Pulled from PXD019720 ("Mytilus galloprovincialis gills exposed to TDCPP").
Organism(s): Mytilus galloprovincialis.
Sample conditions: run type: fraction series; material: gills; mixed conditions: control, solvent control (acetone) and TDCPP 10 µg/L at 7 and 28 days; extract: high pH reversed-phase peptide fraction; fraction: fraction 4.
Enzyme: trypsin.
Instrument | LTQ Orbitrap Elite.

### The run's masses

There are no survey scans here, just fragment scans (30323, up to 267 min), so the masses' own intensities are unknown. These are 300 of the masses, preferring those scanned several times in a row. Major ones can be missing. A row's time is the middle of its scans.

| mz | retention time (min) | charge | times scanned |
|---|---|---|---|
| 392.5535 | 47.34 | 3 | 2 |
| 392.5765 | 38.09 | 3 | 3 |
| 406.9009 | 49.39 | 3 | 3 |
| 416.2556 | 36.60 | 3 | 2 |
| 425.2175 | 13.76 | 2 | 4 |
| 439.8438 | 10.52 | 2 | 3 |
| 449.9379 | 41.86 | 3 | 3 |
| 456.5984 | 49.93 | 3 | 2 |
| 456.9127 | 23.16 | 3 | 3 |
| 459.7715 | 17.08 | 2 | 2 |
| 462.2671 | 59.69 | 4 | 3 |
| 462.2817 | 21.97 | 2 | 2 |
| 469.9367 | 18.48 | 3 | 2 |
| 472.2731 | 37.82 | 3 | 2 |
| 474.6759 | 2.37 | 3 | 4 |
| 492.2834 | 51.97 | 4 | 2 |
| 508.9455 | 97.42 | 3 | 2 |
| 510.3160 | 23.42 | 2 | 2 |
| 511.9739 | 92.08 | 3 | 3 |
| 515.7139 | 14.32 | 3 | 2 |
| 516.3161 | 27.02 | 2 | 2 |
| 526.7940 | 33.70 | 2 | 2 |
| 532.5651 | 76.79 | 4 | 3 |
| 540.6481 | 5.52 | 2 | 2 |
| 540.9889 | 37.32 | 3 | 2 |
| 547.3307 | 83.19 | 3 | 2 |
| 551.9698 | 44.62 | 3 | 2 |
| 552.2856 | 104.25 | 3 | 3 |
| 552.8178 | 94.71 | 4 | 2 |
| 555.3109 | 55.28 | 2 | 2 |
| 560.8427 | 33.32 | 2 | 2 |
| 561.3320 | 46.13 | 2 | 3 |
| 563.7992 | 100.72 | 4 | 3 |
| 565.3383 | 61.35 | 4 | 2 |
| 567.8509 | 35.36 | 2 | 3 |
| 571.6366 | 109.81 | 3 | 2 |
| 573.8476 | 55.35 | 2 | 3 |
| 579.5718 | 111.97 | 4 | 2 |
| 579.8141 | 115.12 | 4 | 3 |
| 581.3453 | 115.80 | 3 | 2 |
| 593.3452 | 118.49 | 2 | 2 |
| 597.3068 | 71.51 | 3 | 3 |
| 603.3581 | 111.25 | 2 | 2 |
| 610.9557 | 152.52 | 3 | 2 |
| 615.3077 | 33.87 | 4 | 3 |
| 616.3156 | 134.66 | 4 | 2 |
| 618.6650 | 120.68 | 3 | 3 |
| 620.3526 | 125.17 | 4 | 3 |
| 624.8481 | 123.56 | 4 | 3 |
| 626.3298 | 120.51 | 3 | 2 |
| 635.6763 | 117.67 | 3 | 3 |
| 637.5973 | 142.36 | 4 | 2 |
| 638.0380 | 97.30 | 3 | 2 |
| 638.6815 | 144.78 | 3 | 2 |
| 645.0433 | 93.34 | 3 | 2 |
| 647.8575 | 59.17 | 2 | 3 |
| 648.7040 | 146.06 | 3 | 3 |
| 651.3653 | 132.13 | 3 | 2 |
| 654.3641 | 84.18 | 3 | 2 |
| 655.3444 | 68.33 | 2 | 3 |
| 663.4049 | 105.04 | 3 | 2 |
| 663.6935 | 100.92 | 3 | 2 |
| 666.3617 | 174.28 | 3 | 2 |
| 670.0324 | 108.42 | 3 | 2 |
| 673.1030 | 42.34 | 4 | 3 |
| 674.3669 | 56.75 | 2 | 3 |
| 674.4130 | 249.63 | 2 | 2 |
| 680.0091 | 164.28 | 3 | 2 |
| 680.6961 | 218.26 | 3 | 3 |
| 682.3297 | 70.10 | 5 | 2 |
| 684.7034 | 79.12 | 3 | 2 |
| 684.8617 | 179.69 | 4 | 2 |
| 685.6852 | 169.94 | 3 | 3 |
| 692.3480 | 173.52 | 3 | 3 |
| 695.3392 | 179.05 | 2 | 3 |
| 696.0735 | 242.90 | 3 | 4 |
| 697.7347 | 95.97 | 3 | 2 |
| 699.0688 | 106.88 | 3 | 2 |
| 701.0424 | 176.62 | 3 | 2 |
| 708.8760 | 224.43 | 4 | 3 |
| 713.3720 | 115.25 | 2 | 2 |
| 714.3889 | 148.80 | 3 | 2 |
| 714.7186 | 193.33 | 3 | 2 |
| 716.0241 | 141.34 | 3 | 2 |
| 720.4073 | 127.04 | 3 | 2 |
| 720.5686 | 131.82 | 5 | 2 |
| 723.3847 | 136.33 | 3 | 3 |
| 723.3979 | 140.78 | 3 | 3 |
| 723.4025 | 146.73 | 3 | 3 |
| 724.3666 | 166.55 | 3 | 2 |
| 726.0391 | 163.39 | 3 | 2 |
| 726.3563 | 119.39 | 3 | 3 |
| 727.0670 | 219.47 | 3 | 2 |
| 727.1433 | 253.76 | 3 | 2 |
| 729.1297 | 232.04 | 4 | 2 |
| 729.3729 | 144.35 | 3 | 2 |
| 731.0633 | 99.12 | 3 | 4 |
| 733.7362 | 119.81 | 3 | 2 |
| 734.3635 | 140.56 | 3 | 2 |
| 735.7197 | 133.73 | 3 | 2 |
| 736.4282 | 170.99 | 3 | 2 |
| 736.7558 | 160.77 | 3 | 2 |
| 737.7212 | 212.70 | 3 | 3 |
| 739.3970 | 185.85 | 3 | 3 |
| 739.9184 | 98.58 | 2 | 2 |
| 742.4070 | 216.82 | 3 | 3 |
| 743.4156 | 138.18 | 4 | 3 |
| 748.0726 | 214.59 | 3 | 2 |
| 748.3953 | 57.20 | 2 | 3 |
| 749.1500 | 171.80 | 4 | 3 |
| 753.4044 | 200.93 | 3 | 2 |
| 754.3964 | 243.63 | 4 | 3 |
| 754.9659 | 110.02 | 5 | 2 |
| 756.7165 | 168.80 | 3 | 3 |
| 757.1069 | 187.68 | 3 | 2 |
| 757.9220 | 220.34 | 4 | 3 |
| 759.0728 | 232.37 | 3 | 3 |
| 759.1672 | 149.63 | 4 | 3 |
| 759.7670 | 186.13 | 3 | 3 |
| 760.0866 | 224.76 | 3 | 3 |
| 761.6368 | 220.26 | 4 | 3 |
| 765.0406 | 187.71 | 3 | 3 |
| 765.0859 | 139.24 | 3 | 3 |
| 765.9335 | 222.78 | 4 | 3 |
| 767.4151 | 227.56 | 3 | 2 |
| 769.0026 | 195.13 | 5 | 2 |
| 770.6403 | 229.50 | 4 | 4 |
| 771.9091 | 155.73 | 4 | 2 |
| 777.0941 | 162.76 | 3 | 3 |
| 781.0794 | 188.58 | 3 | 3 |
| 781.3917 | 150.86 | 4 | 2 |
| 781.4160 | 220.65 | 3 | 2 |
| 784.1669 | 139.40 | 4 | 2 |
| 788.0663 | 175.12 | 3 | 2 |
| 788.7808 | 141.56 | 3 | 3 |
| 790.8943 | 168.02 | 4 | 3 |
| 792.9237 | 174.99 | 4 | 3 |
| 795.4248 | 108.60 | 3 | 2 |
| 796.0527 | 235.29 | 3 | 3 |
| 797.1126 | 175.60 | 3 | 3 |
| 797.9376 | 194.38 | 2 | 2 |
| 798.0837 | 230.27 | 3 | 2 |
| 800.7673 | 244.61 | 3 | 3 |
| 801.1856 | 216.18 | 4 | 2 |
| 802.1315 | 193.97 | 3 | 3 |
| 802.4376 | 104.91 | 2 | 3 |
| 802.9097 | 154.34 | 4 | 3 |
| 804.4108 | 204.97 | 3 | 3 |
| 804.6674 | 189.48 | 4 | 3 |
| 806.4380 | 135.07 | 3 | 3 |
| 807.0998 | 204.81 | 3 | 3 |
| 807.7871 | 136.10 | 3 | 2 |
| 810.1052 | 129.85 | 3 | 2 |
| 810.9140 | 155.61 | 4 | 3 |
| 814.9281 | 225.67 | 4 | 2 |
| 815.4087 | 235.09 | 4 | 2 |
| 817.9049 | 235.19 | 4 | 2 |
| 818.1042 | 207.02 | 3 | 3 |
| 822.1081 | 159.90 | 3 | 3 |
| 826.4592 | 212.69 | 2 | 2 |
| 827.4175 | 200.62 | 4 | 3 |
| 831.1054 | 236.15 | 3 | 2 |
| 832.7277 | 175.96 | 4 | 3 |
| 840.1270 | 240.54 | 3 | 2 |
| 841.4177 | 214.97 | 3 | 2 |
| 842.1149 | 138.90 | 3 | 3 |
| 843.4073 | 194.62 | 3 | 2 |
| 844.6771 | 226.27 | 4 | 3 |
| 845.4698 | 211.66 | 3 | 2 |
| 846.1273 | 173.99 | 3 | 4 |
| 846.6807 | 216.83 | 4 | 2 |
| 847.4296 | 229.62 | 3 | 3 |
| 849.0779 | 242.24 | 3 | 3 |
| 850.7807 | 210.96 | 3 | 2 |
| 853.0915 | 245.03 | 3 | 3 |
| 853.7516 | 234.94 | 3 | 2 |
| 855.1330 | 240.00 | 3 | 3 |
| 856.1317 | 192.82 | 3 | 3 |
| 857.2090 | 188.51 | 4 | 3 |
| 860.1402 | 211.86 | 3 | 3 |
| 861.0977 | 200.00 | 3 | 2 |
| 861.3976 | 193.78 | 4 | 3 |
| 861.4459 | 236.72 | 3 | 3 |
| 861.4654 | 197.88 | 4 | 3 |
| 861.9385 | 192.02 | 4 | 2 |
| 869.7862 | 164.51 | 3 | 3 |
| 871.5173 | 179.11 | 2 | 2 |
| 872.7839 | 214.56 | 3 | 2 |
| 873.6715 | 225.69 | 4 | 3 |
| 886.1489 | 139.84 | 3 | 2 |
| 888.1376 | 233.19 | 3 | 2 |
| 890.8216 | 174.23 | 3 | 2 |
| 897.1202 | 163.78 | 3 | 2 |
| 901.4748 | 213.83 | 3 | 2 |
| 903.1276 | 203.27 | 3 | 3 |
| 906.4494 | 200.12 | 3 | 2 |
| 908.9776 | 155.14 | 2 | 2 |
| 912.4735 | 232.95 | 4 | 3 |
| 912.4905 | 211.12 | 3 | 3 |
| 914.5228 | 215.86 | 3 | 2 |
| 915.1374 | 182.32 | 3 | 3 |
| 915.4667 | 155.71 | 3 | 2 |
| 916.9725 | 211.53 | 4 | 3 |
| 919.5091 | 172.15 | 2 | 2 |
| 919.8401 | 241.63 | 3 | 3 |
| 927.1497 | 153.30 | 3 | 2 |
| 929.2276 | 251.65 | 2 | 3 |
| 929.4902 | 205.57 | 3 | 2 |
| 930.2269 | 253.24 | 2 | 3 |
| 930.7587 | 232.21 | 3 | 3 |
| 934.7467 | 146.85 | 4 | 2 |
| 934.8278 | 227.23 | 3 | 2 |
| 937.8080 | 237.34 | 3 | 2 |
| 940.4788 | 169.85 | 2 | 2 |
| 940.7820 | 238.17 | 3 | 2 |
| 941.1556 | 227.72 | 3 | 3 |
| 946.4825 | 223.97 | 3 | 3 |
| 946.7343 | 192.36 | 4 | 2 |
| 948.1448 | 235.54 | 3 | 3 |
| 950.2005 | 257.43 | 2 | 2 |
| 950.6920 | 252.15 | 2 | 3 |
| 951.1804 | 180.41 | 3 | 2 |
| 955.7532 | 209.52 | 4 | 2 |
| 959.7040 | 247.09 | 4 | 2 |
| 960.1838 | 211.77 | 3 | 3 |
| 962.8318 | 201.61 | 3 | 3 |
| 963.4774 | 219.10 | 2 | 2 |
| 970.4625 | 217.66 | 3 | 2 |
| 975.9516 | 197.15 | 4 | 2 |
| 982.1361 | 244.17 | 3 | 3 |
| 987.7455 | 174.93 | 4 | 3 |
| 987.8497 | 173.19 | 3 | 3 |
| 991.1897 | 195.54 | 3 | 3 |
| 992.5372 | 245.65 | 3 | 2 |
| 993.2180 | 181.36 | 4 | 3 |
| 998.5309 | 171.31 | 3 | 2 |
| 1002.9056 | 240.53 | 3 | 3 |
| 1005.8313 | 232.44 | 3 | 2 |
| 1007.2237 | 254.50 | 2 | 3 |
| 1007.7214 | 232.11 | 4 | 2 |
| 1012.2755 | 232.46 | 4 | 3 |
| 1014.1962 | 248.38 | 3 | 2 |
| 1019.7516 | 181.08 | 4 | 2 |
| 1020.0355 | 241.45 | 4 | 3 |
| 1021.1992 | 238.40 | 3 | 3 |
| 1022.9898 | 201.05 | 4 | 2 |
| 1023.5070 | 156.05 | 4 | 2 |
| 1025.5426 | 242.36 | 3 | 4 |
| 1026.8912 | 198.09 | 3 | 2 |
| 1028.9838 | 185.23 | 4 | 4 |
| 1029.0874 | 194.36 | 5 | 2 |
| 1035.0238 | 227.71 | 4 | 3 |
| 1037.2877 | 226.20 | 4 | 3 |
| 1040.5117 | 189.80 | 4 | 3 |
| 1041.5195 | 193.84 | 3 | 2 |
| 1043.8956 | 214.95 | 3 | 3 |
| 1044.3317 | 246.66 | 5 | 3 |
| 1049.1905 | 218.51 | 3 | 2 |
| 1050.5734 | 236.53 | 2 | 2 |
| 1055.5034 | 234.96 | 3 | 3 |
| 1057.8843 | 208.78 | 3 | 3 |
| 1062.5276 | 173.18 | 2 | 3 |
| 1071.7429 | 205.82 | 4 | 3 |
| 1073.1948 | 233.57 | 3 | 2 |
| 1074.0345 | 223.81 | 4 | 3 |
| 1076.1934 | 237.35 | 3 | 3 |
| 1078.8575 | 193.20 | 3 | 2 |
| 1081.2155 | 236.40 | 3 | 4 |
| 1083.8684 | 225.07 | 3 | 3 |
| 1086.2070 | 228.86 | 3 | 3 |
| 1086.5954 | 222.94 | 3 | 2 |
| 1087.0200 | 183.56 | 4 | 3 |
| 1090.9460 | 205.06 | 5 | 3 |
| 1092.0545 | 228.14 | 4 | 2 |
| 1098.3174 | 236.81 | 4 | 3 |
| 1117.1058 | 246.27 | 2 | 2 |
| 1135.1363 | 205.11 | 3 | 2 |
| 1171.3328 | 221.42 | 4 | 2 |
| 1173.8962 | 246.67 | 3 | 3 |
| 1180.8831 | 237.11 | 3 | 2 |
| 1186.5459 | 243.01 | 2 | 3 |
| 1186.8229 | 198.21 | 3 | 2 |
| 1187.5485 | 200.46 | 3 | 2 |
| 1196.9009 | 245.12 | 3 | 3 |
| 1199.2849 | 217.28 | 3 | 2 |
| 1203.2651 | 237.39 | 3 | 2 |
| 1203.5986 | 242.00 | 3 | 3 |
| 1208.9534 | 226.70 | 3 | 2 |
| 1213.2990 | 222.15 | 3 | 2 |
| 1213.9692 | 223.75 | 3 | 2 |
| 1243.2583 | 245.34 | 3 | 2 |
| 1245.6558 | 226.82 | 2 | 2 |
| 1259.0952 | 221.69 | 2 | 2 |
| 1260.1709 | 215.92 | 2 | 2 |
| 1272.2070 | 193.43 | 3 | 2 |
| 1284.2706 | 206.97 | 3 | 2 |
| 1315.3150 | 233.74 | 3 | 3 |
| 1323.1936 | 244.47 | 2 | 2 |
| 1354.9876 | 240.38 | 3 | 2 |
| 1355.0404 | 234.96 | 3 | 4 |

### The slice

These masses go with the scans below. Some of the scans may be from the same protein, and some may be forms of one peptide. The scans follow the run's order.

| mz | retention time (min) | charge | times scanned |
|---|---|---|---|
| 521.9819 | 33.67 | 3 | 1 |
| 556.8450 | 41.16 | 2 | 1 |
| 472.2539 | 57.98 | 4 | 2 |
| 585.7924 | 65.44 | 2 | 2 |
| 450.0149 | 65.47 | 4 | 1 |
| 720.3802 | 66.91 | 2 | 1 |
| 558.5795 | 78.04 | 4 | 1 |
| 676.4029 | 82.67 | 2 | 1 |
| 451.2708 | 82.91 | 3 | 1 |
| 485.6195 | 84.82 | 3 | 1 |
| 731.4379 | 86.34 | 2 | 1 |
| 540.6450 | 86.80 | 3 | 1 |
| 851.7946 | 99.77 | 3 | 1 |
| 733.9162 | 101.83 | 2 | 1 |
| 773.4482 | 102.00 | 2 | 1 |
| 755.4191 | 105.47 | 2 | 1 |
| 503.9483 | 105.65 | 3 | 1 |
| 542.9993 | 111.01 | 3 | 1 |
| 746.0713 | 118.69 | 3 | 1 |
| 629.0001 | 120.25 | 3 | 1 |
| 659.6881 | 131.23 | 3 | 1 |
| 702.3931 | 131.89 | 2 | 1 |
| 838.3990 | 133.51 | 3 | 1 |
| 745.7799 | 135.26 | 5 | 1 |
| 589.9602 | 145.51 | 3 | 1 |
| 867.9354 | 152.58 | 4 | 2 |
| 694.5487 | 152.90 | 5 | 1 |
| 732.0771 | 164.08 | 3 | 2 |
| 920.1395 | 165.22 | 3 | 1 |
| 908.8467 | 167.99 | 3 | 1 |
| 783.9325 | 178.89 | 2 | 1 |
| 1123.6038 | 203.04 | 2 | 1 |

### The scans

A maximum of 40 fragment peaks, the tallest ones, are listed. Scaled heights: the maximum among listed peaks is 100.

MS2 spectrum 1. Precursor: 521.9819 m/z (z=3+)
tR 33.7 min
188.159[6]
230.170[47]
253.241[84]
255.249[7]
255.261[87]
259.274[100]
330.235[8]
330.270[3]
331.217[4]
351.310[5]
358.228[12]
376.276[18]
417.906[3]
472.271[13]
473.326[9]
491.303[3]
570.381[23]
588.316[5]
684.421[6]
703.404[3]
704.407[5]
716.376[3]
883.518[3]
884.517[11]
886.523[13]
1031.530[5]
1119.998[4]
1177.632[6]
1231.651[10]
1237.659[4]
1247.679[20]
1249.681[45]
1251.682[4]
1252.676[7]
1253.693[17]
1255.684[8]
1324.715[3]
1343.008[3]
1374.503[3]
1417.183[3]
Interpreted peaks: y1 at 376.28, y2 at 491.30, b1 at 331.22, b3 at 588.32, b4 at 716.38, intact tag at 230.17
Match: [TMT6plex]-TQEQK[TMT6plex]DK[TMT6plex] 80%
Protein: ADP-ribosylation factor GTPase-activating protein 2/3 (MGAL_10B027354, A0A8B6GV74), if the peptide is right

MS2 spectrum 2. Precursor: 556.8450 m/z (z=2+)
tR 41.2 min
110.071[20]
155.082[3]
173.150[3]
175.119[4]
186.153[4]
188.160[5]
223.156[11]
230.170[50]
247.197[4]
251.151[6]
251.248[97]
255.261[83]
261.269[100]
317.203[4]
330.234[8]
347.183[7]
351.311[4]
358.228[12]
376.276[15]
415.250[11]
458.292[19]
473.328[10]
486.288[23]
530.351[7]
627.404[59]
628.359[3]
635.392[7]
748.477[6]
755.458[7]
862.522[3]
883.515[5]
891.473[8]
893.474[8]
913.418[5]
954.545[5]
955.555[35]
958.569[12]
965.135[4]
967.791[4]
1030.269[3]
Interpreted peaks: y1 at 376.28, y2 at 473.33, y3 at 530.35, y4 at 627.40, y6 at 755.46, b1 at 358.23, b2 at 415.25, b3 at 486.29, a1 at 330.23, a3 at 458.29, intact tag at 230.17
Match: [TMT6plex]-QGAPGPK[TMT6plex] 99%
Protein: Collagen, type IV, alpha (MGAL_10B056450, A0A8B6EZ83)

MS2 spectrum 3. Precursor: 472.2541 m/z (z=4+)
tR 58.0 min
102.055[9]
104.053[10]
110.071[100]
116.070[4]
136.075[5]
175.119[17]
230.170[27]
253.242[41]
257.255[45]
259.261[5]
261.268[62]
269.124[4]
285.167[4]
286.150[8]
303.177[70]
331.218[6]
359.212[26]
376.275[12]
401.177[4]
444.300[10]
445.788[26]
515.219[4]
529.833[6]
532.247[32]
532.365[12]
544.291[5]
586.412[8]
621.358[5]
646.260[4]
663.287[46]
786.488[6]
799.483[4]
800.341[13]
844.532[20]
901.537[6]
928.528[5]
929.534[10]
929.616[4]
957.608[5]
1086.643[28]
Interpreted peaks: y1 at 175.12, y2 at 303.18, y4 at 532.25, y5 at 663.29, y6 at 800.34, b3 at 844.53, b4 at 957.61, b5 at 1086.64, y2-18 at 285.17, y2-17 at 286.15, y3-17 at 401.18, y4-17 at 515.22, y5-17 at 646.26, a4 at 929.62, immonium E at 102.06, immonium M at 104.05, immonium H at 110.07, intact tag at 230.17
Match: [TMT6plex]-K[TMT6plex]EQLEHMNDQR 98%
Protein: Eukaryotic translation initiation factor 3 subunit A (MGAL_10B047468, A0A8B6EYI6)

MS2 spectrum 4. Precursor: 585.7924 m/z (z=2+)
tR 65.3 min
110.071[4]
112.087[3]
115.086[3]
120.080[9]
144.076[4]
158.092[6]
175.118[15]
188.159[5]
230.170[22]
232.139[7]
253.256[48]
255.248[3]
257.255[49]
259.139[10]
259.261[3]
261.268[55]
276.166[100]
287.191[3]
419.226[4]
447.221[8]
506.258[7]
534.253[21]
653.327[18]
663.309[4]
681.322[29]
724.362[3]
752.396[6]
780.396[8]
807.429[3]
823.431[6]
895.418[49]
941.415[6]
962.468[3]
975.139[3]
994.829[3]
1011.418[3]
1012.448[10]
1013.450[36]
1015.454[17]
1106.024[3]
Interpreted peaks: y1 at 175.12, y2 at 276.17, y6 at 724.36, b1 at 287.19, b2 at 447.22, b3 at 534.25, b4 at 681.32, b5 at 780.40, b6 at 895.42, y1-17 at 158.09, y2-17 at 259.14, b4-18 at 663.31, a2 at 419.23, a3 at 506.26, a4 at 653.33, a5 at 752.40, immonium R-17 at 112.09, immonium F at 120.08, intact tag at 230.17
Match: [TMT6plex]-GC[Carbamidomethyl]SFVDTR 99%
Protein: Sulfatase-modifying factor enzyme-like domain-containing protein (MGAL_10B075288, A0A8B6D9H6)

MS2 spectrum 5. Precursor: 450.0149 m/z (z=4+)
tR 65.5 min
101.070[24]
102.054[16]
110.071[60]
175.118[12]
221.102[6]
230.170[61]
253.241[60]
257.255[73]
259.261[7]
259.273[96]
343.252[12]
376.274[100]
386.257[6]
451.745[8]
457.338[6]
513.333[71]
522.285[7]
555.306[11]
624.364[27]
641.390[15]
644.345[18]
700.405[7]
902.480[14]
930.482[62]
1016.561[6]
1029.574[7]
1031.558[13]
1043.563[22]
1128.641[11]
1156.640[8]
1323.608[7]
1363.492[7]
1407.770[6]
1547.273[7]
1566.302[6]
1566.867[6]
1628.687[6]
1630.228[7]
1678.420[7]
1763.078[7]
Interpreted peaks: y1 at 376.27, y2 at 513.33, y3 at 641.39, b6 at 930.48, b7 at 1043.56, b7^2 at 522.29, b8 at 1156.64, y3-17 at 624.36, b3-17 at 555.31, a6 at 902.48, immonium Q at 101.07, immonium E at 102.05, immonium H at 110.07, intact tag at 230.17
Match: [TMT6plex]-RADTQELLQHK[TMT6plex] 99%
Protein: non-specific serine/threonine protein kinase (MGAL_10B094102, A0A8B6HFZ0)

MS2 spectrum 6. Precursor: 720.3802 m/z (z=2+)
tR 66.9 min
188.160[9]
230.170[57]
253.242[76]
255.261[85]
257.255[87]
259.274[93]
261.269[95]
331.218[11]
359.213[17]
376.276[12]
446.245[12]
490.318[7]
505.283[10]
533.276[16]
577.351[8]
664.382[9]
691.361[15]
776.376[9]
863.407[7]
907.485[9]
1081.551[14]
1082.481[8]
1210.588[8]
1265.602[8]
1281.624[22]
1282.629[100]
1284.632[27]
Interpreted peaks: y1 at 376.28, y2 at 490.32, y3 at 577.35, y4 at 664.38, y6 at 907.49, y8 at 1081.55, b1 at 359.21, b2 at 446.25, b3 at 533.28, b5 at 776.38, b6 at 863.41, a1 at 331.22, a3 at 505.28, intact tag at 230.17
Match: [TMT6plex]-ESSWGSSNK[TMT6plex] 99%
Protein: ADP-ribosylation factor GTPase-activating protein 2/3 (MGAL_10B027354, A0A8B6GV74)

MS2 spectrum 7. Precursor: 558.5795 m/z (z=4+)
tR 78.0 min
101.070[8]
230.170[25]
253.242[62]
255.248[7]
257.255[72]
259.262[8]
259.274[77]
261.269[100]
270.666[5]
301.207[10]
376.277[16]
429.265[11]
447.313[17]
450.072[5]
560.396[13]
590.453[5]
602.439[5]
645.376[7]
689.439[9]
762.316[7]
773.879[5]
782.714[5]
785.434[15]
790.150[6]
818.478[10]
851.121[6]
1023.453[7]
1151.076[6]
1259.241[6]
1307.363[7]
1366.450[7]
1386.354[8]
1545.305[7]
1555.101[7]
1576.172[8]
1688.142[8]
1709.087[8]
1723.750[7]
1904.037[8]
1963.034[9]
Interpreted peaks: y1 at 376.28, y2 at 447.31, y3 at 560.40, y4 at 689.44, y5 at 818.48, b1 at 301.21, b2 at 429.27, b5 at 785.43, immonium Q at 101.07, intact tag at 230.17
Match: [TMT6plex]-AQQLDK[TMT6plex]DREELAK[TMT6plex] 99%
Protein: ADP-ribosylation factor GTPase-activating protein 2/3 (MGAL_10B027354, A0A8B6GV74)

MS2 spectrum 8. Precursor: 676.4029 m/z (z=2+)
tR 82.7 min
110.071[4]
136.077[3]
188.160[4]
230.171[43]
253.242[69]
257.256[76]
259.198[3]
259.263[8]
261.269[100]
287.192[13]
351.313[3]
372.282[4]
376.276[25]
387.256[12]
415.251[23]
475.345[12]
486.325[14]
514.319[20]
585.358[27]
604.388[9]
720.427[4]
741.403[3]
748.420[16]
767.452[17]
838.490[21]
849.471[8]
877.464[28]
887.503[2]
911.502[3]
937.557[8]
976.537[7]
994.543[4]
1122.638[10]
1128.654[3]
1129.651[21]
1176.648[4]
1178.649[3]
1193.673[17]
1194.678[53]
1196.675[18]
Interpreted peaks: y1 at 376.28, y2 at 475.35, y3 at 604.39, y4 at 767.45, y5 at 838.49, y6 at 937.56, b1 at 287.19, b2 at 415.25, b3 at 514.32, b4 at 585.36, b5 at 748.42, b6 at 877.46, b7 at 976.54, a1 at 259.20, a2 at 387.26, a3 at 486.33, a5 at 720.43, a6 at 849.47, immonium Y at 136.08, intact tag at 230.17
Match: [TMT6plex]-GQVAYEVK[TMT6plex] 99%
Protein: Heterogeneous nuclear ribonucleoprotein U-like protein 1 (MGAL_10B089237, A0A8B6GMB0)

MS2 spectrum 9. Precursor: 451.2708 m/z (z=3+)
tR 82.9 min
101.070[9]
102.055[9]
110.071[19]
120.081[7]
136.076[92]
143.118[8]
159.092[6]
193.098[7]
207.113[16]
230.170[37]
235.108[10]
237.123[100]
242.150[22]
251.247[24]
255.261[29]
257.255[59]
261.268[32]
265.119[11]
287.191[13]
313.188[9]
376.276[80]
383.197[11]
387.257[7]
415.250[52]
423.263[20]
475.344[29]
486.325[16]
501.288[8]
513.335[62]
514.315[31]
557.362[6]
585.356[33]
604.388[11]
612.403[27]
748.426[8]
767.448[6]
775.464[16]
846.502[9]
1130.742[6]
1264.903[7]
Same neutral mass as scan 8, in a different charge state and at about the same time. Shared peaks include that scan's b2, b3, b4, b5, y1, y2, y3 and y4.
Interpreted peaks: y1 at 376.28, y2 at 475.34, y3 at 604.39, y4 at 767.45, y6^3 at 313.19, b1 at 287.19, b2 at 415.25, b3 at 514.32, b4 at 585.36, b5 at 748.43, a2 at 387.26, a3 at 486.33, a4 at 557.36, immonium Q at 101.07, immonium E at 102.06, immonium Y at 136.08, intact tag at 230.17
Match: [TMT6plex]-GQVAYEVK[TMT6plex] 99%
Protein: Heterogeneous nuclear ribonucleoprotein U-like protein 1 (MGAL_10B089237, A0A8B6GMB0)

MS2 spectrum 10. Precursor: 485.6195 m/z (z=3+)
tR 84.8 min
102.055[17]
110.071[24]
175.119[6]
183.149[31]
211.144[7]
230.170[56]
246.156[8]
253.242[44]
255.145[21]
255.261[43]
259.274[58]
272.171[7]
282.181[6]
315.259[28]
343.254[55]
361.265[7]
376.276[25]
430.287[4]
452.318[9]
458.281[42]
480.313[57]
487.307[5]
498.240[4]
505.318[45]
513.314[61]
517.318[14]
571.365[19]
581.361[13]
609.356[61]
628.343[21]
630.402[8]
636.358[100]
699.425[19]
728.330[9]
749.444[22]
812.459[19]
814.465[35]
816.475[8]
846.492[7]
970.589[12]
Interpreted peaks: y1 at 376.28, y2 at 505.32, y3 at 636.36, y4 at 749.44, y5 at 846.49, b1 at 343.25, b2 at 480.31, b3 at 609.36, y2-18 at 487.31, a1 at 315.26, a2 at 452.32, a3 at 581.36, internal-PI-28 at 183.15, internal-PI at 211.14, immonium E at 102.06, immonium H at 110.07, intact tag at 230.17
Match: [TMT6plex]-IHEPIMEK[TMT6plex] 99%
Protein: Eukaryotic translation initiation factor 3 subunit A (MGAL_10B047468, A0A8B6EYI6)

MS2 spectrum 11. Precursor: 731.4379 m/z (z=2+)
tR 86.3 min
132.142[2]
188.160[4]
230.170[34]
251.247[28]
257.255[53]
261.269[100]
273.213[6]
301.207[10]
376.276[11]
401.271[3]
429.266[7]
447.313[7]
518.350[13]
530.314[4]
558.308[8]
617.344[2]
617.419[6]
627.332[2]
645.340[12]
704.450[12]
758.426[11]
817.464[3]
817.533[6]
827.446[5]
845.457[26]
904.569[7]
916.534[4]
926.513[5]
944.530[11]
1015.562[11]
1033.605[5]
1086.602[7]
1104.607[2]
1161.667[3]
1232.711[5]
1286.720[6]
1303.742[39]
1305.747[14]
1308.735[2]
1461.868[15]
Interpreted peaks: y1 at 376.28, y2 at 447.31, y3 at 518.35, y4 at 617.42, y5 at 704.45, y6 at 817.53, y7 at 904.57, y8 at 1033.61, y9 at 1161.67, b1 at 301.21, b2 at 429.27, b3 at 558.31, b4 at 645.34, b5 at 758.43, b6 at 845.46, b7 at 944.53, b8 at 1015.56, b9 at 1086.60, b4-18 at 627.33, b6-18 at 827.45, b7-18 at 926.51, a1 at 273.21, a2 at 401.27, a3 at 530.31, a4 at 617.34, a6 at 817.46, a7 at 916.53, p at 1461.87, intact tag at 230.17
Match: [TMT6plex]-AQESLSVAAK[TMT6plex] 99%
Protein: Thiaminase-2/PQQC domain-containing protein (MGAL_10B076384, A0A8B6FHG0)

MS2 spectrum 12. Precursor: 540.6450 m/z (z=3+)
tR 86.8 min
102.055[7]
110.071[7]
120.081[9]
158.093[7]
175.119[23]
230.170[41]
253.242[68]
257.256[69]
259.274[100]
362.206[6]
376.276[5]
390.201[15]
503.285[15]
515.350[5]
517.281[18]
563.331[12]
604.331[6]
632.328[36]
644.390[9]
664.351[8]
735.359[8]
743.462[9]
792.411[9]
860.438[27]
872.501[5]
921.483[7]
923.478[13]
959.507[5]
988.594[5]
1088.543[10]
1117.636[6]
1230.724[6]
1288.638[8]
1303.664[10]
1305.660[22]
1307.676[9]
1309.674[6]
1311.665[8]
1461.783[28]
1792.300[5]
Interpreted peaks: y1 at 175.12, y6 at 988.59, y7 at 1117.64, y8 at 1230.72, b1 at 390.20, b2 at 503.29, b3 at 632.33, b5 at 860.44, b6 at 959.51, b7 at 1088.54, y1-17 at 158.09, y2-17 at 515.35, y3-17 at 644.39, y4-17 at 743.46, y5-17 at 872.50, a1 at 362.21, a3 at 604.33, immonium E at 102.06, intact tag at 230.17
Match: [TMT6plex]-C[Carbamidomethyl]LEVEVEK[TMT6plex]R 99%
Protein: non-specific serine/threonine protein kinase (MGAL_10B094102, A0A8B6HFZ0)

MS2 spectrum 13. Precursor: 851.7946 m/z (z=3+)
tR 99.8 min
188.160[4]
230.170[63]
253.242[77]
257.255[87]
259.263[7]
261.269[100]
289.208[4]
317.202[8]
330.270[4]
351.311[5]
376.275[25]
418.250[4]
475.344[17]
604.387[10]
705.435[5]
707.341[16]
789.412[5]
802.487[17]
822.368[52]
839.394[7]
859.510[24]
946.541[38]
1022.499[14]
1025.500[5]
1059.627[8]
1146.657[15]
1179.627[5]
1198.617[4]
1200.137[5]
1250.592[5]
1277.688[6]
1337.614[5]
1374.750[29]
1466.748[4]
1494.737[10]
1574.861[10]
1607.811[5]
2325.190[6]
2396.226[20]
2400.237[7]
Interpreted peaks: y1 at 376.28, y2 at 475.34, y3 at 604.39, y4 at 705.44, y5 at 802.49, y6 at 859.51, y7 at 946.54, y8 at 1059.63, y9 at 1146.66, y10 at 1277.69, y11 at 1374.75, b1 at 317.20, b2 at 418.25, b5 at 707.34, b6 at 822.37, b7 at 1179.63, a1 at 289.21, intact tag at 230.17
Match: [TMT6plex]-STSSDDK[TMT6plex]PMSISGPTEVK[TMT6plex] 99%
Protein: non-specific serine/threonine protein kinase (MGAL_10B094102, A0A8B6HFZ0)

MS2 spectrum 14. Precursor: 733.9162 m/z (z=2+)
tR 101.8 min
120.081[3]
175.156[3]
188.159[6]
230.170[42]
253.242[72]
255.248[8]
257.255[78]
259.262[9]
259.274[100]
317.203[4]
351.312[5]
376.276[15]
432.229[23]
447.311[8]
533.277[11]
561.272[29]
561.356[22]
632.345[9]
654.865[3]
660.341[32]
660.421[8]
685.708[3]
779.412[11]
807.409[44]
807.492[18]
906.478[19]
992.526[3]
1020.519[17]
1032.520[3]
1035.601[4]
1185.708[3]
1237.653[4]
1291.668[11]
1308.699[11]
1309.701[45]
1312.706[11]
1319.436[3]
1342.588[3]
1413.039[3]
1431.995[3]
Interpreted peaks: y1 at 376.28, y2 at 447.31, y3 at 561.36, y4 at 660.42, y5 at 807.49, y7 at 1035.60, b1 at 317.20, b2 at 432.23, b3 at 561.27, b4 at 660.34, b5 at 807.41, b6 at 906.48, b7 at 1020.52, a3 at 533.28, a4 at 632.35, a5 at 779.41, a7 at 992.53, immonium F at 120.08, intact tag at 230.17
Match: [TMT6plex]-SDEVFVNAK[TMT6plex] 99%
Protein: non-specific serine/threonine protein kinase (MGAL_10B094102, A0A8B6HFZ0)

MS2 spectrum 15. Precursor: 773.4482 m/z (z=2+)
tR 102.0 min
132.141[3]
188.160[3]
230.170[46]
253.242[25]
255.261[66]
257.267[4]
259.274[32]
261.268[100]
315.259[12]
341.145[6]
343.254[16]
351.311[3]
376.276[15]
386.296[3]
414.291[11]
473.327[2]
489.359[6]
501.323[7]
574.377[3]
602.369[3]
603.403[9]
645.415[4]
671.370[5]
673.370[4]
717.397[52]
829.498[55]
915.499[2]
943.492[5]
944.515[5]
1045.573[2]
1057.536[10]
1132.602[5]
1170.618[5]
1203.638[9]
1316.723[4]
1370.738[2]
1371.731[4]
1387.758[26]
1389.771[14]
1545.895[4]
Interpreted peaks: y1 at 376.28, y2 at 489.36, y3 at 603.40, y5 at 829.50, y6 at 944.52, y7 at 1045.57, y8 at 1132.60, y9 at 1203.64, b1 at 343.25, b2 at 414.29, b3 at 501.32, b4 at 602.37, b5 at 717.40, b7 at 943.49, b8 at 1057.54, b9 at 1170.62, a1 at 315.26, a2 at 386.30, a3 at 473.33, a4 at 574.38, a7 at 915.50, p at 1545.90, internal-PEN at 341.15, intact tag at 230.17
Match: [TMT6plex]-LASTDPENIK[TMT6plex] 99%
Protein: Uncharacterized protein (MGAL_10B081996, A0A8B6C387)

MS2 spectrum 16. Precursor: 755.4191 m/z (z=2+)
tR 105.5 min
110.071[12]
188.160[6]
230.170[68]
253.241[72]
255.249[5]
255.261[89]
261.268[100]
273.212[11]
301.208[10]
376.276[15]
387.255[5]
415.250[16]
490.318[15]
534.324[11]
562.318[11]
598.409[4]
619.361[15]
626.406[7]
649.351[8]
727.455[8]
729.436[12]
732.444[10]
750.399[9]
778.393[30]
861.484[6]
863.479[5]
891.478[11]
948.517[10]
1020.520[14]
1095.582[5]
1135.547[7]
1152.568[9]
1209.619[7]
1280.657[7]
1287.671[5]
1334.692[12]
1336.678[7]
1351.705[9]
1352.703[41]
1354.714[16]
Interpreted peaks: y1 at 376.28, y2 at 490.32, y3 at 619.36, y4 at 732.44, y5 at 861.48, y6 at 948.52, y7 at 1095.58, b1 at 301.21, b2 at 415.25, b3 at 562.32, b4 at 649.35, b5 at 778.39, b6 at 891.48, b7 at 1020.52, a1 at 273.21, a2 at 387.26, a3 at 534.32, a5 at 750.40, a6 at 863.48, intact tag at 230.17
Match: [TMT6plex]-ANFSEIENK[TMT6plex] 99%
Protein: ADP-ribosylation factor GTPase-activating protein 2/3 (MGAL_10B027354, A0A8B6GV74)

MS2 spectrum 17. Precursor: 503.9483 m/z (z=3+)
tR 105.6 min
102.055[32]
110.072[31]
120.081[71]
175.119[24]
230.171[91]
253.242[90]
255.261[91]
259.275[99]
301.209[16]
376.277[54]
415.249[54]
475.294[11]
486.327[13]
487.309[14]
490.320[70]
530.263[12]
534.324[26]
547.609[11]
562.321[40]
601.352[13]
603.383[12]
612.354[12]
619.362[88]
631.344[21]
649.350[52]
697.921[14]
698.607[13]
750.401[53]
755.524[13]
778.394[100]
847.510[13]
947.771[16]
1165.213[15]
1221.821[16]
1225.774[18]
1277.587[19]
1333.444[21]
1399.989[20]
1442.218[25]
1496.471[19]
The same neutral mass as scan 16, at another charge and at about the same time. Shared peaks include that scan's b1, b2, b3, b4, b5, y1, y2 and y3.
Interpreted peaks: y1 at 376.28, y2 at 490.32, y3 at 619.36, b1 at 301.21, b2 at 415.25, b3 at 562.32, b4 at 649.35, b5 at 778.39, y3-18 at 601.35, b4-18 at 631.34, a3 at 534.32, a5 at 750.40, immonium E at 102.06, immonium F at 120.08, intact tag at 230.17
Match: [TMT6plex]-ANFSEIENK[TMT6plex] 99%
Protein: ADP-ribosylation factor GTPase-activating protein 2/3 (MGAL_10B027354, A0A8B6GV74)

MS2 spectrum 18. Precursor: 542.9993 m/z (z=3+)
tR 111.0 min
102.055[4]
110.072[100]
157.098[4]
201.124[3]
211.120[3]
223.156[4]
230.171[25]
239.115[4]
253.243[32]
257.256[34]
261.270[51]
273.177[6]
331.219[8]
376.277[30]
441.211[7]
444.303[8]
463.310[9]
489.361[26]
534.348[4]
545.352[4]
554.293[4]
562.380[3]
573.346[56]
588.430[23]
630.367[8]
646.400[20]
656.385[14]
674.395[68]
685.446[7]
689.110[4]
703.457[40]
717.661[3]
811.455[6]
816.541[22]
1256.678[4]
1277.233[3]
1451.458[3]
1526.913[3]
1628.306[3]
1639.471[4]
Interpreted peaks: y1 at 376.28, y2 at 489.36, y3 at 588.43, y4 at 703.46, y5 at 816.54, b1 at 331.22, b2 at 444.30, b3 at 573.35, b4 at 674.40, b5 at 811.46, y4-18 at 685.45, b4-18 at 656.39, a3 at 545.35, a4 at 646.40, internal-TH-28 at 211.12, internal-TH at 239.12, immonium E at 102.06, immonium H at 110.07, intact tag at 230.17
Match: [TMT6plex]-TLETHLDVIK[TMT6plex] 99%
Protein: Enhancer of mRNA-decapping protein 4 (MGAL_10B064160, A0A8B6DVG0)

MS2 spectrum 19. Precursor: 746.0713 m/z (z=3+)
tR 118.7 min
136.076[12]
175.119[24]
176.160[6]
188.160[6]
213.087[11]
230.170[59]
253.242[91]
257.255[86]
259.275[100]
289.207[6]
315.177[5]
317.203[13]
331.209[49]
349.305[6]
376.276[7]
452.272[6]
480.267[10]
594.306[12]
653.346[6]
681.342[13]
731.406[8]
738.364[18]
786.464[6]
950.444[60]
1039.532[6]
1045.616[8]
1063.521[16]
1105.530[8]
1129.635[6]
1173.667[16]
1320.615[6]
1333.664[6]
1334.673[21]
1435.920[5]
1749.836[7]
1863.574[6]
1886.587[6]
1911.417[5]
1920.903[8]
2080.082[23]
Interpreted peaks: y1 at 175.12, y3 at 331.21, y7 at 1045.62, y8 at 1173.67, b1 at 317.20, b2 at 480.27, b3 at 594.31, b4 at 681.34, b5 at 738.36, b7 at 950.44, b8 at 1063.52, b10 at 1320.62, y5-17 at 786.46, a1 at 289.21, a2 at 452.27, a4 at 653.35, immonium Y at 136.08, intact tag at 230.17
Match: [TMT6plex]-SYNSGPDLQEIK[TMT6plex]DGVR 99%
Protein: ADP-ribosylation factor GTPase-activating protein 2/3 (MGAL_10B027354, A0A8B6GV74)

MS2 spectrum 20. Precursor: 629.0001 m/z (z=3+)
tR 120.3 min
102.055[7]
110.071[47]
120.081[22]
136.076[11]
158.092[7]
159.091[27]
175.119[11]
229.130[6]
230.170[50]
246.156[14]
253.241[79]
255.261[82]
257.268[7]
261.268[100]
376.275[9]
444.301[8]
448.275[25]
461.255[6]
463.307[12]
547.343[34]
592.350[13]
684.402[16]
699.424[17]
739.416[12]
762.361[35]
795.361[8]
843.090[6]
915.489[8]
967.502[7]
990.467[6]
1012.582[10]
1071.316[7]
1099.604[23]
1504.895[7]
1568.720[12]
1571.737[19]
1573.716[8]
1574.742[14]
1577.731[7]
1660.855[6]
Interpreted peaks: y1 at 376.28, y2 at 463.31, y3 at 592.35, y4 at 739.42, b3 at 461.26, b5 at 762.36, b7 at 990.47, immonium E at 102.06, immonium F at 120.08, immonium W at 159.09, intact tag at 230.17
Match: [TMT6plex]-SGSWDIDRFESK[TMT6plex] 99%
Protein: ADP-ribosylation factor GTPase-activating protein 2/3 (MGAL_10B027354, A0A8B6GV74)

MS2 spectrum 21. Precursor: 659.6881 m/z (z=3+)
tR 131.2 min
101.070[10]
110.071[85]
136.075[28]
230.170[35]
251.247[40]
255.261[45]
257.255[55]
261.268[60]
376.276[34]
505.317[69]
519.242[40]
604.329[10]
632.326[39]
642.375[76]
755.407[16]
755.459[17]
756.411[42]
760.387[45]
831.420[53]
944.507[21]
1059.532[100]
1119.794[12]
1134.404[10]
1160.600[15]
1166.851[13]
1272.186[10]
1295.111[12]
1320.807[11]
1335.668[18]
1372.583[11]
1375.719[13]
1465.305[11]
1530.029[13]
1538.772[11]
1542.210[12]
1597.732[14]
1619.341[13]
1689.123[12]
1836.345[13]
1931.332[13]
Interpreted peaks: y1 at 376.28, y2 at 505.32, y3 at 642.38, y4 at 755.46, b2 at 519.24, b3 at 632.33, b4 at 760.39, b5 at 831.42, b6 at 944.51, b7 at 1059.53, b9 at 1335.67, a3 at 604.33, immonium Q at 101.07, immonium H at 110.07, immonium Y at 136.08, intact tag at 230.17
Match: [TMT6plex]-EC[Carbamidomethyl]LQALDYLHEK[TMT6plex] 99%
Protein: non-specific serine/threonine protein kinase (MGAL_10B094102, A0A8B6HFZ0)

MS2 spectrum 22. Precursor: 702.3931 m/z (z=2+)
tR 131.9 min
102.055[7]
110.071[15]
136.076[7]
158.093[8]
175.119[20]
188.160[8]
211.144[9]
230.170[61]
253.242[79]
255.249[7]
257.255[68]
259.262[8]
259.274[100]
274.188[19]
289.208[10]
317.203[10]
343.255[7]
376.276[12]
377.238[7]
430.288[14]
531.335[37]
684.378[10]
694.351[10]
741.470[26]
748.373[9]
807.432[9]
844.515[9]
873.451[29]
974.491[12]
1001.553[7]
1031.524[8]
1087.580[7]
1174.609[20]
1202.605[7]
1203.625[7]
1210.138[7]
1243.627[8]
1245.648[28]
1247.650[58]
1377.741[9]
Interpreted peaks: y1 at 175.12, y2 at 274.19, y7 at 873.45, y8 at 974.49, y9 at 1087.58, b1 at 317.20, b2 at 430.29, b3 at 531.34, b5 at 741.47, b7 at 1001.55, y1-17 at 158.09, a1 at 289.21, immonium E at 102.06, intact tag at 230.17
Match: [TMT6plex]-SLTPLMEEVR 99%
Protein: Agmatinase (MGAL_10B027485, A0A8B6CMS6)

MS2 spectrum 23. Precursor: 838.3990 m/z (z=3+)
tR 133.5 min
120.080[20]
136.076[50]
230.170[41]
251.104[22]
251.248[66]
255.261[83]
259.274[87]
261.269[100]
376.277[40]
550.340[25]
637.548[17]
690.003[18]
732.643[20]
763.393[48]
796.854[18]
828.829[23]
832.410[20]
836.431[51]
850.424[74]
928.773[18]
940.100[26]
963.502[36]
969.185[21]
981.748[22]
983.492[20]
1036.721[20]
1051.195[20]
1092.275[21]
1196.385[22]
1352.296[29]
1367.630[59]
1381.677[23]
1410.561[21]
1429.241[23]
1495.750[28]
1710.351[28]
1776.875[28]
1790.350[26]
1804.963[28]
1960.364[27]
Interpreted peaks: y1 at 376.28, y3 at 550.34, y6 at 836.43, y7 at 983.49, b5 at 763.39, b6 at 850.42, b7 at 963.50, b11 at 1367.63, immonium F at 120.08, immonium Y at 136.08, intact tag at 230.17
Match: [TMT6plex]-FQGSNSISSDDYFGDNSSK[TMT6plex] 90%
Protein: ADP-ribosylation factor GTPase-activating protein 2/3 (MGAL_10B027354, A0A8B6GV74)

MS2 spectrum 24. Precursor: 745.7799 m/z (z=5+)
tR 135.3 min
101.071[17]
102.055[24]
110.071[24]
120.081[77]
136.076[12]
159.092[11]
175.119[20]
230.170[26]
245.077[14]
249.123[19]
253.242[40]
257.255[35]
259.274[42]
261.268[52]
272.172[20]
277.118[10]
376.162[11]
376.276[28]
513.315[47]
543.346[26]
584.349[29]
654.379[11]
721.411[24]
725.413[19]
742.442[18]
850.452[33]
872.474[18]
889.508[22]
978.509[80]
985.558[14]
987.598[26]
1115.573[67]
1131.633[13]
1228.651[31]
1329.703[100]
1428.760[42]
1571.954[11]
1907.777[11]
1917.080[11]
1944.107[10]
Interpreted peaks: y1 at 175.12, y4 at 513.32, y5 at 584.35, y6 at 721.41, y7 at 850.45, y8 at 978.51, y9 at 1115.57, y10 at 1228.65, y11 at 1329.70, y12 at 1428.76, b3 at 543.35, b3^2 at 272.17, b5 at 742.44, b6 at 889.51, b8 at 1131.63, b4-17 at 654.38, b5-17 at 725.41, b6-17 at 872.47, b7-17 at 985.56, a1 at 101.07, internal-ED at 245.08, internal-EF-28 at 249.12, internal-EF at 277.12, internal-NNF at 376.16, immonium E at 102.06, immonium H at 110.07, immonium F at 120.08, intact tag at 230.17
Match: QK[TMT6plex]GQAFLEFEDEQAANNFVTLHQEHAPQIR 90%
Protein: Polypyrimidine tract-binding protein 1 (MGAL_10B090586, A0A8B6BKT4)

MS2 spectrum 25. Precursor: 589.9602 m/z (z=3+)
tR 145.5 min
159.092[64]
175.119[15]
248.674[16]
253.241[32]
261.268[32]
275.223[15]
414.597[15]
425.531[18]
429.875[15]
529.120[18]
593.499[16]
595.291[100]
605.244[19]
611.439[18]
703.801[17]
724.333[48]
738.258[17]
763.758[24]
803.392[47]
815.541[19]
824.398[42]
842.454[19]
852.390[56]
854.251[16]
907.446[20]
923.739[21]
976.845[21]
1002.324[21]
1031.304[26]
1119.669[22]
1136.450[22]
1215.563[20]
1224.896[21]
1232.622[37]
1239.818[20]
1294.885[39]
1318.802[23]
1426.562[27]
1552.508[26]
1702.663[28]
Interpreted peaks: y1 at 175.12, y5 at 803.39, b3 at 595.29, b4 at 724.33, b5 at 852.39, a5 at 824.40, immonium W at 159.09
Match: [TMT6plex]-YSDEQLWQWQR 98%
Protein: Sidoreflexin (MGAL_10B056904, A0A8B6FBT1)

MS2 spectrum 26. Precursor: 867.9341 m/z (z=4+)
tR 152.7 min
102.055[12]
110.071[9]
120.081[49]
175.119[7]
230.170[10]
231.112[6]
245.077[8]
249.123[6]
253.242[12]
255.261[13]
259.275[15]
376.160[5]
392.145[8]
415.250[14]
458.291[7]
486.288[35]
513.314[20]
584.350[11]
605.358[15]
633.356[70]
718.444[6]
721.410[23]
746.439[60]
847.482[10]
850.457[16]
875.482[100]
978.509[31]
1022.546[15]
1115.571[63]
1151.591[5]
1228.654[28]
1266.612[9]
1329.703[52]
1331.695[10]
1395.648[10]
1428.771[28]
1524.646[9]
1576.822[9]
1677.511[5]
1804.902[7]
Against scan 24, the neutral mass is about 256.16 Da lighter. The peaks in common include scan 24's y5, y6, y7, y8, y9, y10, y11 and y12. Moved by the same mass: scan 24's b5 to 486.29 (b3 here), b6 to 633.36 (b4 here), b8 to 875.48 (b6 here).
Interpreted peaks: y1 at 175.12, y4 at 513.31, y5 at 584.35, y6 at 721.41, y7 at 850.46, y8 at 978.51, y9 at 1115.57, y10 at 1228.65, y11 at 1329.70, y12 at 1428.77, b2 at 415.25, b3 at 486.29, b4 at 633.36, b5 at 746.44, b6 at 875.48, b7 at 1022.55, b8 at 1151.59, b9 at 1266.61, a3 at 458.29, a4 at 605.36, a5 at 718.44, a6 at 847.48, internal-ED at 245.08, internal-NNF at 376.16, internal-FED at 392.15, immonium E at 102.06, immonium H at 110.07, immonium F at 120.08, intact tag at 230.17
Match: [TMT6plex]-GQAFLEFEDEQAANNFVTLHQEHAPQIR 99%
Protein: Polypyrimidine tract-binding protein 1 (MGAL_10B090586, A0A8B6BKT4)

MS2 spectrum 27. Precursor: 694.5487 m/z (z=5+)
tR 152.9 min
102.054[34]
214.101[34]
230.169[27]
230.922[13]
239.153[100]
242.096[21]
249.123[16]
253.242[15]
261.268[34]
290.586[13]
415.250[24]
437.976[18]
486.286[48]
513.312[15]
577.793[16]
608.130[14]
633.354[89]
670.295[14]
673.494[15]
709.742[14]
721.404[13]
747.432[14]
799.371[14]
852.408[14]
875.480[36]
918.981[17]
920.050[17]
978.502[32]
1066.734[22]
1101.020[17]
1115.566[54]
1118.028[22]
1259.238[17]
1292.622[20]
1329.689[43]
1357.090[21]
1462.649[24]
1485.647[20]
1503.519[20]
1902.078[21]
Same neutral mass as scan 26, in a different charge state and at about the same time. Recurring here: scan 26's b3, b4, b6, y4, y6, y8, y9 and y11.
Interpreted peaks: y4 at 513.31, y6 at 721.40, y8 at 978.50, y9 at 1115.57, y11 at 1329.69, b2 at 415.25, b3 at 486.29, b4 at 633.35, b6 at 875.48, immonium E at 102.05, intact tag at 230.17
Match: [TMT6plex]-GQAFLEFEDEQAANNFVTLHQEHAPQIR 90%
Protein: Polypyrimidine tract-binding protein 1 (MGAL_10B090586, A0A8B6BKT4)

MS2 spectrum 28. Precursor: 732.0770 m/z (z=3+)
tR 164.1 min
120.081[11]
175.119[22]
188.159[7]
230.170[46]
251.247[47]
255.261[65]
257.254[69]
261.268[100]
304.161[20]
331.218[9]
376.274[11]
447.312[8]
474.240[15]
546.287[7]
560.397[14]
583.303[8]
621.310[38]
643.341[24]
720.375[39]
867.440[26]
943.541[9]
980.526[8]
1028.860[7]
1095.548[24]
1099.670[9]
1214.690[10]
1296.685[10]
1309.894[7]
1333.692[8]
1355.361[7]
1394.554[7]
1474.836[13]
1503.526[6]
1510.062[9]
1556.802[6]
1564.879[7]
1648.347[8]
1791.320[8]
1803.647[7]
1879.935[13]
Interpreted peaks: y1 at 175.12, y2 at 304.16, y4 at 546.29, y5 at 643.34, y7 at 1099.67, y8 at 1214.69, y10 at 1474.84, b2 at 474.24, b3 at 621.31, b4 at 720.38, b5 at 867.44, b6 at 980.53, b7 at 1095.55, a1 at 331.22, immonium F at 120.08, intact tag at 230.17
Match: [TMT6plex]-EDFVFIDK[TMT6plex]VPLEER 99%
Protein: Heterogeneous nuclear ribonucleoprotein U-like protein 1 (MGAL_10B089237, A0A8B6GMB0)

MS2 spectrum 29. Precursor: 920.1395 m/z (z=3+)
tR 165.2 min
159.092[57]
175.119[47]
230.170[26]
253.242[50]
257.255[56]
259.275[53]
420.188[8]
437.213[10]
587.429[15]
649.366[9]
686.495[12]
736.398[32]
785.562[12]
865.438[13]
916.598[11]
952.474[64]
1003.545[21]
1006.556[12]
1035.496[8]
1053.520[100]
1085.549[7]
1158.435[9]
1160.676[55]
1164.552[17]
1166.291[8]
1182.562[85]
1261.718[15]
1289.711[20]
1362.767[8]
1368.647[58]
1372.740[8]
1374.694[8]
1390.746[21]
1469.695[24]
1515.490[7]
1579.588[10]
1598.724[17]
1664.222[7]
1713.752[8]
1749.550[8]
Interpreted peaks: y1 at 175.12, y3 at 437.21, y5 at 649.37, y6 at 736.40, y7 at 865.44, y8 at 952.47, y9 at 1053.52, y10 at 1182.56, y11 at 1368.65, y12 at 1469.70, y13 at 1598.72, y14 at 1713.75, b1 at 587.43, b2 at 686.50, b3 at 785.56, b4 at 916.60, b6 at 1160.68, b7 at 1289.71, b8 at 1390.75, y3-17 at 420.19, y9-18 at 1035.50, y10-18 at 1164.55, b8-18 at 1372.74, a7 at 1261.72, a8 at 1362.77, immonium W at 159.09, intact tag at 230.17
Match: [TMT6plex]-K[TMT6plex]VVMEDETWETSESVLFDR 99%
Protein: Heterogeneous nuclear ribonucleoprotein U-like protein 1 (MGAL_10B089237, A0A8B6GMB0)

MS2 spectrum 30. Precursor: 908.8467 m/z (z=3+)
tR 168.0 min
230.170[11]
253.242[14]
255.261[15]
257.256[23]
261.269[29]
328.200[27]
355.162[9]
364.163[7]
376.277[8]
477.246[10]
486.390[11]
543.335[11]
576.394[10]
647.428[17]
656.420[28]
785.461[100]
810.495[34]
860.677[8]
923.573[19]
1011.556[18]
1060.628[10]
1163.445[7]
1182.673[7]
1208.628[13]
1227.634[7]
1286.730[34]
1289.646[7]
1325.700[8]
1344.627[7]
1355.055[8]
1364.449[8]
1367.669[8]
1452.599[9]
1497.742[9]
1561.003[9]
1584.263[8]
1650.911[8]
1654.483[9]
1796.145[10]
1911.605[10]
Interpreted peaks: y1 at 376.28, y3 at 576.39, y4 at 647.43, y5 at 810.50, y6 at 923.57, y7 at 1060.63, y9 at 1286.73, b3 at 543.34, b4 at 656.42, b5 at 785.46, b7 at 1011.56, b10 at 1325.70, b9-18 at 1208.63, internal-PEQ at 355.16, internal-PEH at 364.16, internal-LPEH at 477.25, intact tag at 230.17
Match: [TMT6plex]-AIEIEPEQSVLPEHLYALSK[TMT6plex] 99%
Protein: Importin-5 (MGAL_10B014888, A0A8B6EVK6)

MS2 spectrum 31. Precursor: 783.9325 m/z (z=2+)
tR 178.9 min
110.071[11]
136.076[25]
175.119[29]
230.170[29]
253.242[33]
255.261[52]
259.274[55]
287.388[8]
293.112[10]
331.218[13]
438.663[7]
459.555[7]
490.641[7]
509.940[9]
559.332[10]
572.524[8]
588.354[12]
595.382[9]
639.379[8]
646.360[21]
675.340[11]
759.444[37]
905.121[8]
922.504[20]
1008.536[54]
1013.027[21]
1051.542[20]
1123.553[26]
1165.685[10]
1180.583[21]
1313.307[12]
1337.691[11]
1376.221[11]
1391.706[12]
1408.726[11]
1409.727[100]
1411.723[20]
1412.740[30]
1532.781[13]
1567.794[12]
Interpreted peaks: y1 at 175.12, y8 at 1008.54, y9 at 1123.55, b1 at 331.22, b3 at 559.33, b4 at 646.36, b5 at 759.44, b6 at 922.50, b7 at 1051.54, b8 at 1180.58, immonium Y at 136.08, intact tag at 230.17
Match: [TMT6plex]-TIDSLYEELVR 99%
Protein: ATPase AAA-type core domain-containing protein (MGAL_10B040642, A0A8B6F3V5)

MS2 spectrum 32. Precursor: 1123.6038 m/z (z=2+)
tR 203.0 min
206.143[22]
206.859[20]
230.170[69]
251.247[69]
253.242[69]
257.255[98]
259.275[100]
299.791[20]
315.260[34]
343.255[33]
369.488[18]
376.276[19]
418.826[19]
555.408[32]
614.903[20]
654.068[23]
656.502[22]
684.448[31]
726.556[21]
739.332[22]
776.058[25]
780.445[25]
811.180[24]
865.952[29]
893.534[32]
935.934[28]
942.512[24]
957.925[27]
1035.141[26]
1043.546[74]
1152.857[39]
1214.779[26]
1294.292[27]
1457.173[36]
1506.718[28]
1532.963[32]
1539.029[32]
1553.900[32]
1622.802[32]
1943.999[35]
Interpreted peaks: y1 at 376.28, y4 at 780.45, y5 at 893.53, b1 at 343.26, b3 at 555.41, b4 at 684.45, b7 at 1043.55, a1 at 315.26, intact tag at 230.17
Match: [TMT6plex]-IVLEDEDYFLFQEK[TMT6plex] 99%
Protein: 10 kDa heat shock protein, mitochondrial (MGAL_10B046844, A0A8B6GRZ3)

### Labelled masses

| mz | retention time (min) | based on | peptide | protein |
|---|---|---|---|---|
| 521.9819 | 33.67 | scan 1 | [TMT6plex]-TQEQK[TMT6plex]DK[TMT6plex] (uncertain) | ADP-ribosylation factor GTPase-activating protein 2/3 (A0A8B6GV74), if the peptide is right |
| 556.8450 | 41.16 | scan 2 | [TMT6plex]-QGAPGPK[TMT6plex] | Collagen, type IV, alpha (A0A8B6EZ83) |
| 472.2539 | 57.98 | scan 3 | [TMT6plex]-K[TMT6plex]EQLEHMNDQR | Eukaryotic translation initiation factor 3 subunit A (A0A8B6EYI6) |
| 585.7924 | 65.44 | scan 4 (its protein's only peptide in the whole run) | [TMT6plex]-GC[Carbamidomethyl]SFVDTR | Sulfatase-modifying factor enzyme-like domain-containing protein (A0A8B6D9H6) (rests on one peptide) |
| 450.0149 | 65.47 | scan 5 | [TMT6plex]-RADTQELLQHK[TMT6plex] | non-specific serine/threonine protein kinase (A0A8B6HFZ0) |
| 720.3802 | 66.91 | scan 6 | [TMT6plex]-ESSWGSSNK[TMT6plex] | ADP-ribosylation factor GTPase-activating protein 2/3 (A0A8B6GV74) |
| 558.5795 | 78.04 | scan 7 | [TMT6plex]-AQQLDK[TMT6plex]DREELAK[TMT6plex] | ADP-ribosylation factor GTPase-activating protein 2/3 (A0A8B6GV74) |
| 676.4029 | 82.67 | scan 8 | [TMT6plex]-GQVAYEVK[TMT6plex] | Heterogeneous nuclear ribonucleoprotein U-like protein 1 (A0A8B6GMB0) |
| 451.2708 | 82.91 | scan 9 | [TMT6plex]-GQVAYEVK[TMT6plex] | Heterogeneous nuclear ribonucleoprotein U-like protein 1 (A0A8B6GMB0) |
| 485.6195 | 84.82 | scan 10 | [TMT6plex]-IHEPIMEK[TMT6plex] | Eukaryotic translation initiation factor 3 subunit A (A0A8B6EYI6) |
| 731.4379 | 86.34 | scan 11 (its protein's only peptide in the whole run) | [TMT6plex]-AQESLSVAAK[TMT6plex] | Thiaminase-2/PQQC domain-containing protein (A0A8B6FHG0) (rests on one peptide) |
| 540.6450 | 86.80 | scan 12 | [TMT6plex]-C[Carbamidomethyl]LEVEVEK[TMT6plex]R | non-specific serine/threonine protein kinase (A0A8B6HFZ0) |
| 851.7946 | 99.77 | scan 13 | [TMT6plex]-STSSDDK[TMT6plex]PMSISGPTEVK[TMT6plex] | non-specific serine/threonine protein kinase (A0A8B6HFZ0) |
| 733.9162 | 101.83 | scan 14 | [TMT6plex]-SDEVFVNAK[TMT6plex] | non-specific serine/threonine protein kinase (A0A8B6HFZ0) |
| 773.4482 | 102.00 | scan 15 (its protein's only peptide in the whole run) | [TMT6plex]-LASTDPENIK[TMT6plex] | Uncharacterized protein (A0A8B6C387) (rests on one peptide) |
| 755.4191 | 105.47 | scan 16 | [TMT6plex]-ANFSEIENK[TMT6plex] | ADP-ribosylation factor GTPase-activating protein 2/3 (A0A8B6GV74) |
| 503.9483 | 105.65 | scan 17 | [TMT6plex]-ANFSEIENK[TMT6plex] | ADP-ribosylation factor GTPase-activating protein 2/3 (A0A8B6GV74) |
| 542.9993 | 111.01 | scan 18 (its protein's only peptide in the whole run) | [TMT6plex]-TLETHLDVIK[TMT6plex] | Enhancer of mRNA-decapping protein 4 (A0A8B6DVG0) (rests on one peptide) |
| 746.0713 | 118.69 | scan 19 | [TMT6plex]-SYNSGPDLQEIK[TMT6plex]DGVR | ADP-ribosylation factor GTPase-activating protein 2/3 (A0A8B6GV74) |
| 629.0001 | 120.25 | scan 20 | [TMT6plex]-SGSWDIDRFESK[TMT6plex] | ADP-ribosylation factor GTPase-activating protein 2/3 (A0A8B6GV74) |
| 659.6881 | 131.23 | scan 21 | [TMT6plex]-EC[Carbamidomethyl]LQALDYLHEK[TMT6plex] | non-specific serine/threonine protein kinase (A0A8B6HFZ0) |
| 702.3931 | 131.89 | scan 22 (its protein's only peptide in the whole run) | [TMT6plex]-SLTPLMEEVR | Agmatinase (A0A8B6CMS6) (rests on one peptide) |
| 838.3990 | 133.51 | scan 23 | [TMT6plex]-FQGSNSISSDDYFGDNSSK[TMT6plex] | ADP-ribosylation factor GTPase-activating protein 2/3 (A0A8B6GV74) |
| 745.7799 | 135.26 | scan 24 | QK[TMT6plex]GQAFLEFEDEQAANNFVTLHQEHAPQIR | Polypyrimidine tract-binding protein 1 (A0A8B6BKT4) |
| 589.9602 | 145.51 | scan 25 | [TMT6plex]-YSDEQLWQWQR | Sidoreflexin (A0A8B6FBT1) |
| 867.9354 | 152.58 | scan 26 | [TMT6plex]-GQAFLEFEDEQAANNFVTLHQEHAPQIR | Polypyrimidine tract-binding protein 1 (A0A8B6BKT4) |
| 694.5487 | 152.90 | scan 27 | [TMT6plex]-GQAFLEFEDEQAANNFVTLHQEHAPQIR | Polypyrimidine tract-binding protein 1 (A0A8B6BKT4) |
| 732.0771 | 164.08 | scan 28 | [TMT6plex]-EDFVFIDK[TMT6plex]VPLEER | Heterogeneous nuclear ribonucleoprotein U-like protein 1 (A0A8B6GMB0) |
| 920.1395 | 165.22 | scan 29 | [TMT6plex]-K[TMT6plex]VVMEDETWETSESVLFDR | Heterogeneous nuclear ribonucleoprotein U-like protein 1 (A0A8B6GMB0) |
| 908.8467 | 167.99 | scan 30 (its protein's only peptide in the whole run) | [TMT6plex]-AIEIEPEQSVLPEHLYALSK[TMT6plex] | Importin-5 (A0A8B6EVK6) (rests on one peptide) |
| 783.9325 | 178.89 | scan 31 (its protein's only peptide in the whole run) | [TMT6plex]-TIDSLYEELVR | ATPase AAA-type core domain-containing protein (A0A8B6F3V5) (rests on one peptide) |
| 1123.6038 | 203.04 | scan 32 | [TMT6plex]-IVLEDEDYFLFQEK[TMT6plex] | 10 kDa heat shock protein, mitochondrial (A0A8B6GRZ3) |

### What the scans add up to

- Scans 3 and 10: 2 peptides of Eukaryotic translation initiation factor 3 subunit A (MGAL_10B047468, A0A8B6EYI6). These scans cover residues 46-53 and 575-585 of its 921 residues.
- Scans 5, 12, 13, 14 and 21: 5 peptides of non-specific serine/threonine protein kinase (MGAL_10B094102, A0A8B6HFZ0). These scans cover residues 12-29, 126-134, 315-326 and 444-462 of its 486 residues.
- Scans 6, 7, 16, 17, 19, 20 and 23: 6 peptides of ADP-ribosylation factor GTPase-activating protein 2/3 (MGAL_10B027354, A0A8B6GV74). These scans cover residues 241-262, 392-412, 478-496 and 499-514 of its 541 residues. Scan 1 may belong here too.
- Scans 8, 9, 28 and 29: 3 peptides of Heterogeneous nuclear ribonucleoprotein U-like protein 1 (MGAL_10B089237, A0A8B6GMB0). These scans cover residues 221-239, 279-286 and 396-409 of its 823 residues.
- Scans 24, 26 and 27: 2 peptides of Polypyrimidine tract-binding protein 1 (MGAL_10B090586, A0A8B6BKT4). These scans cover residues 114-143 of its 607 residues.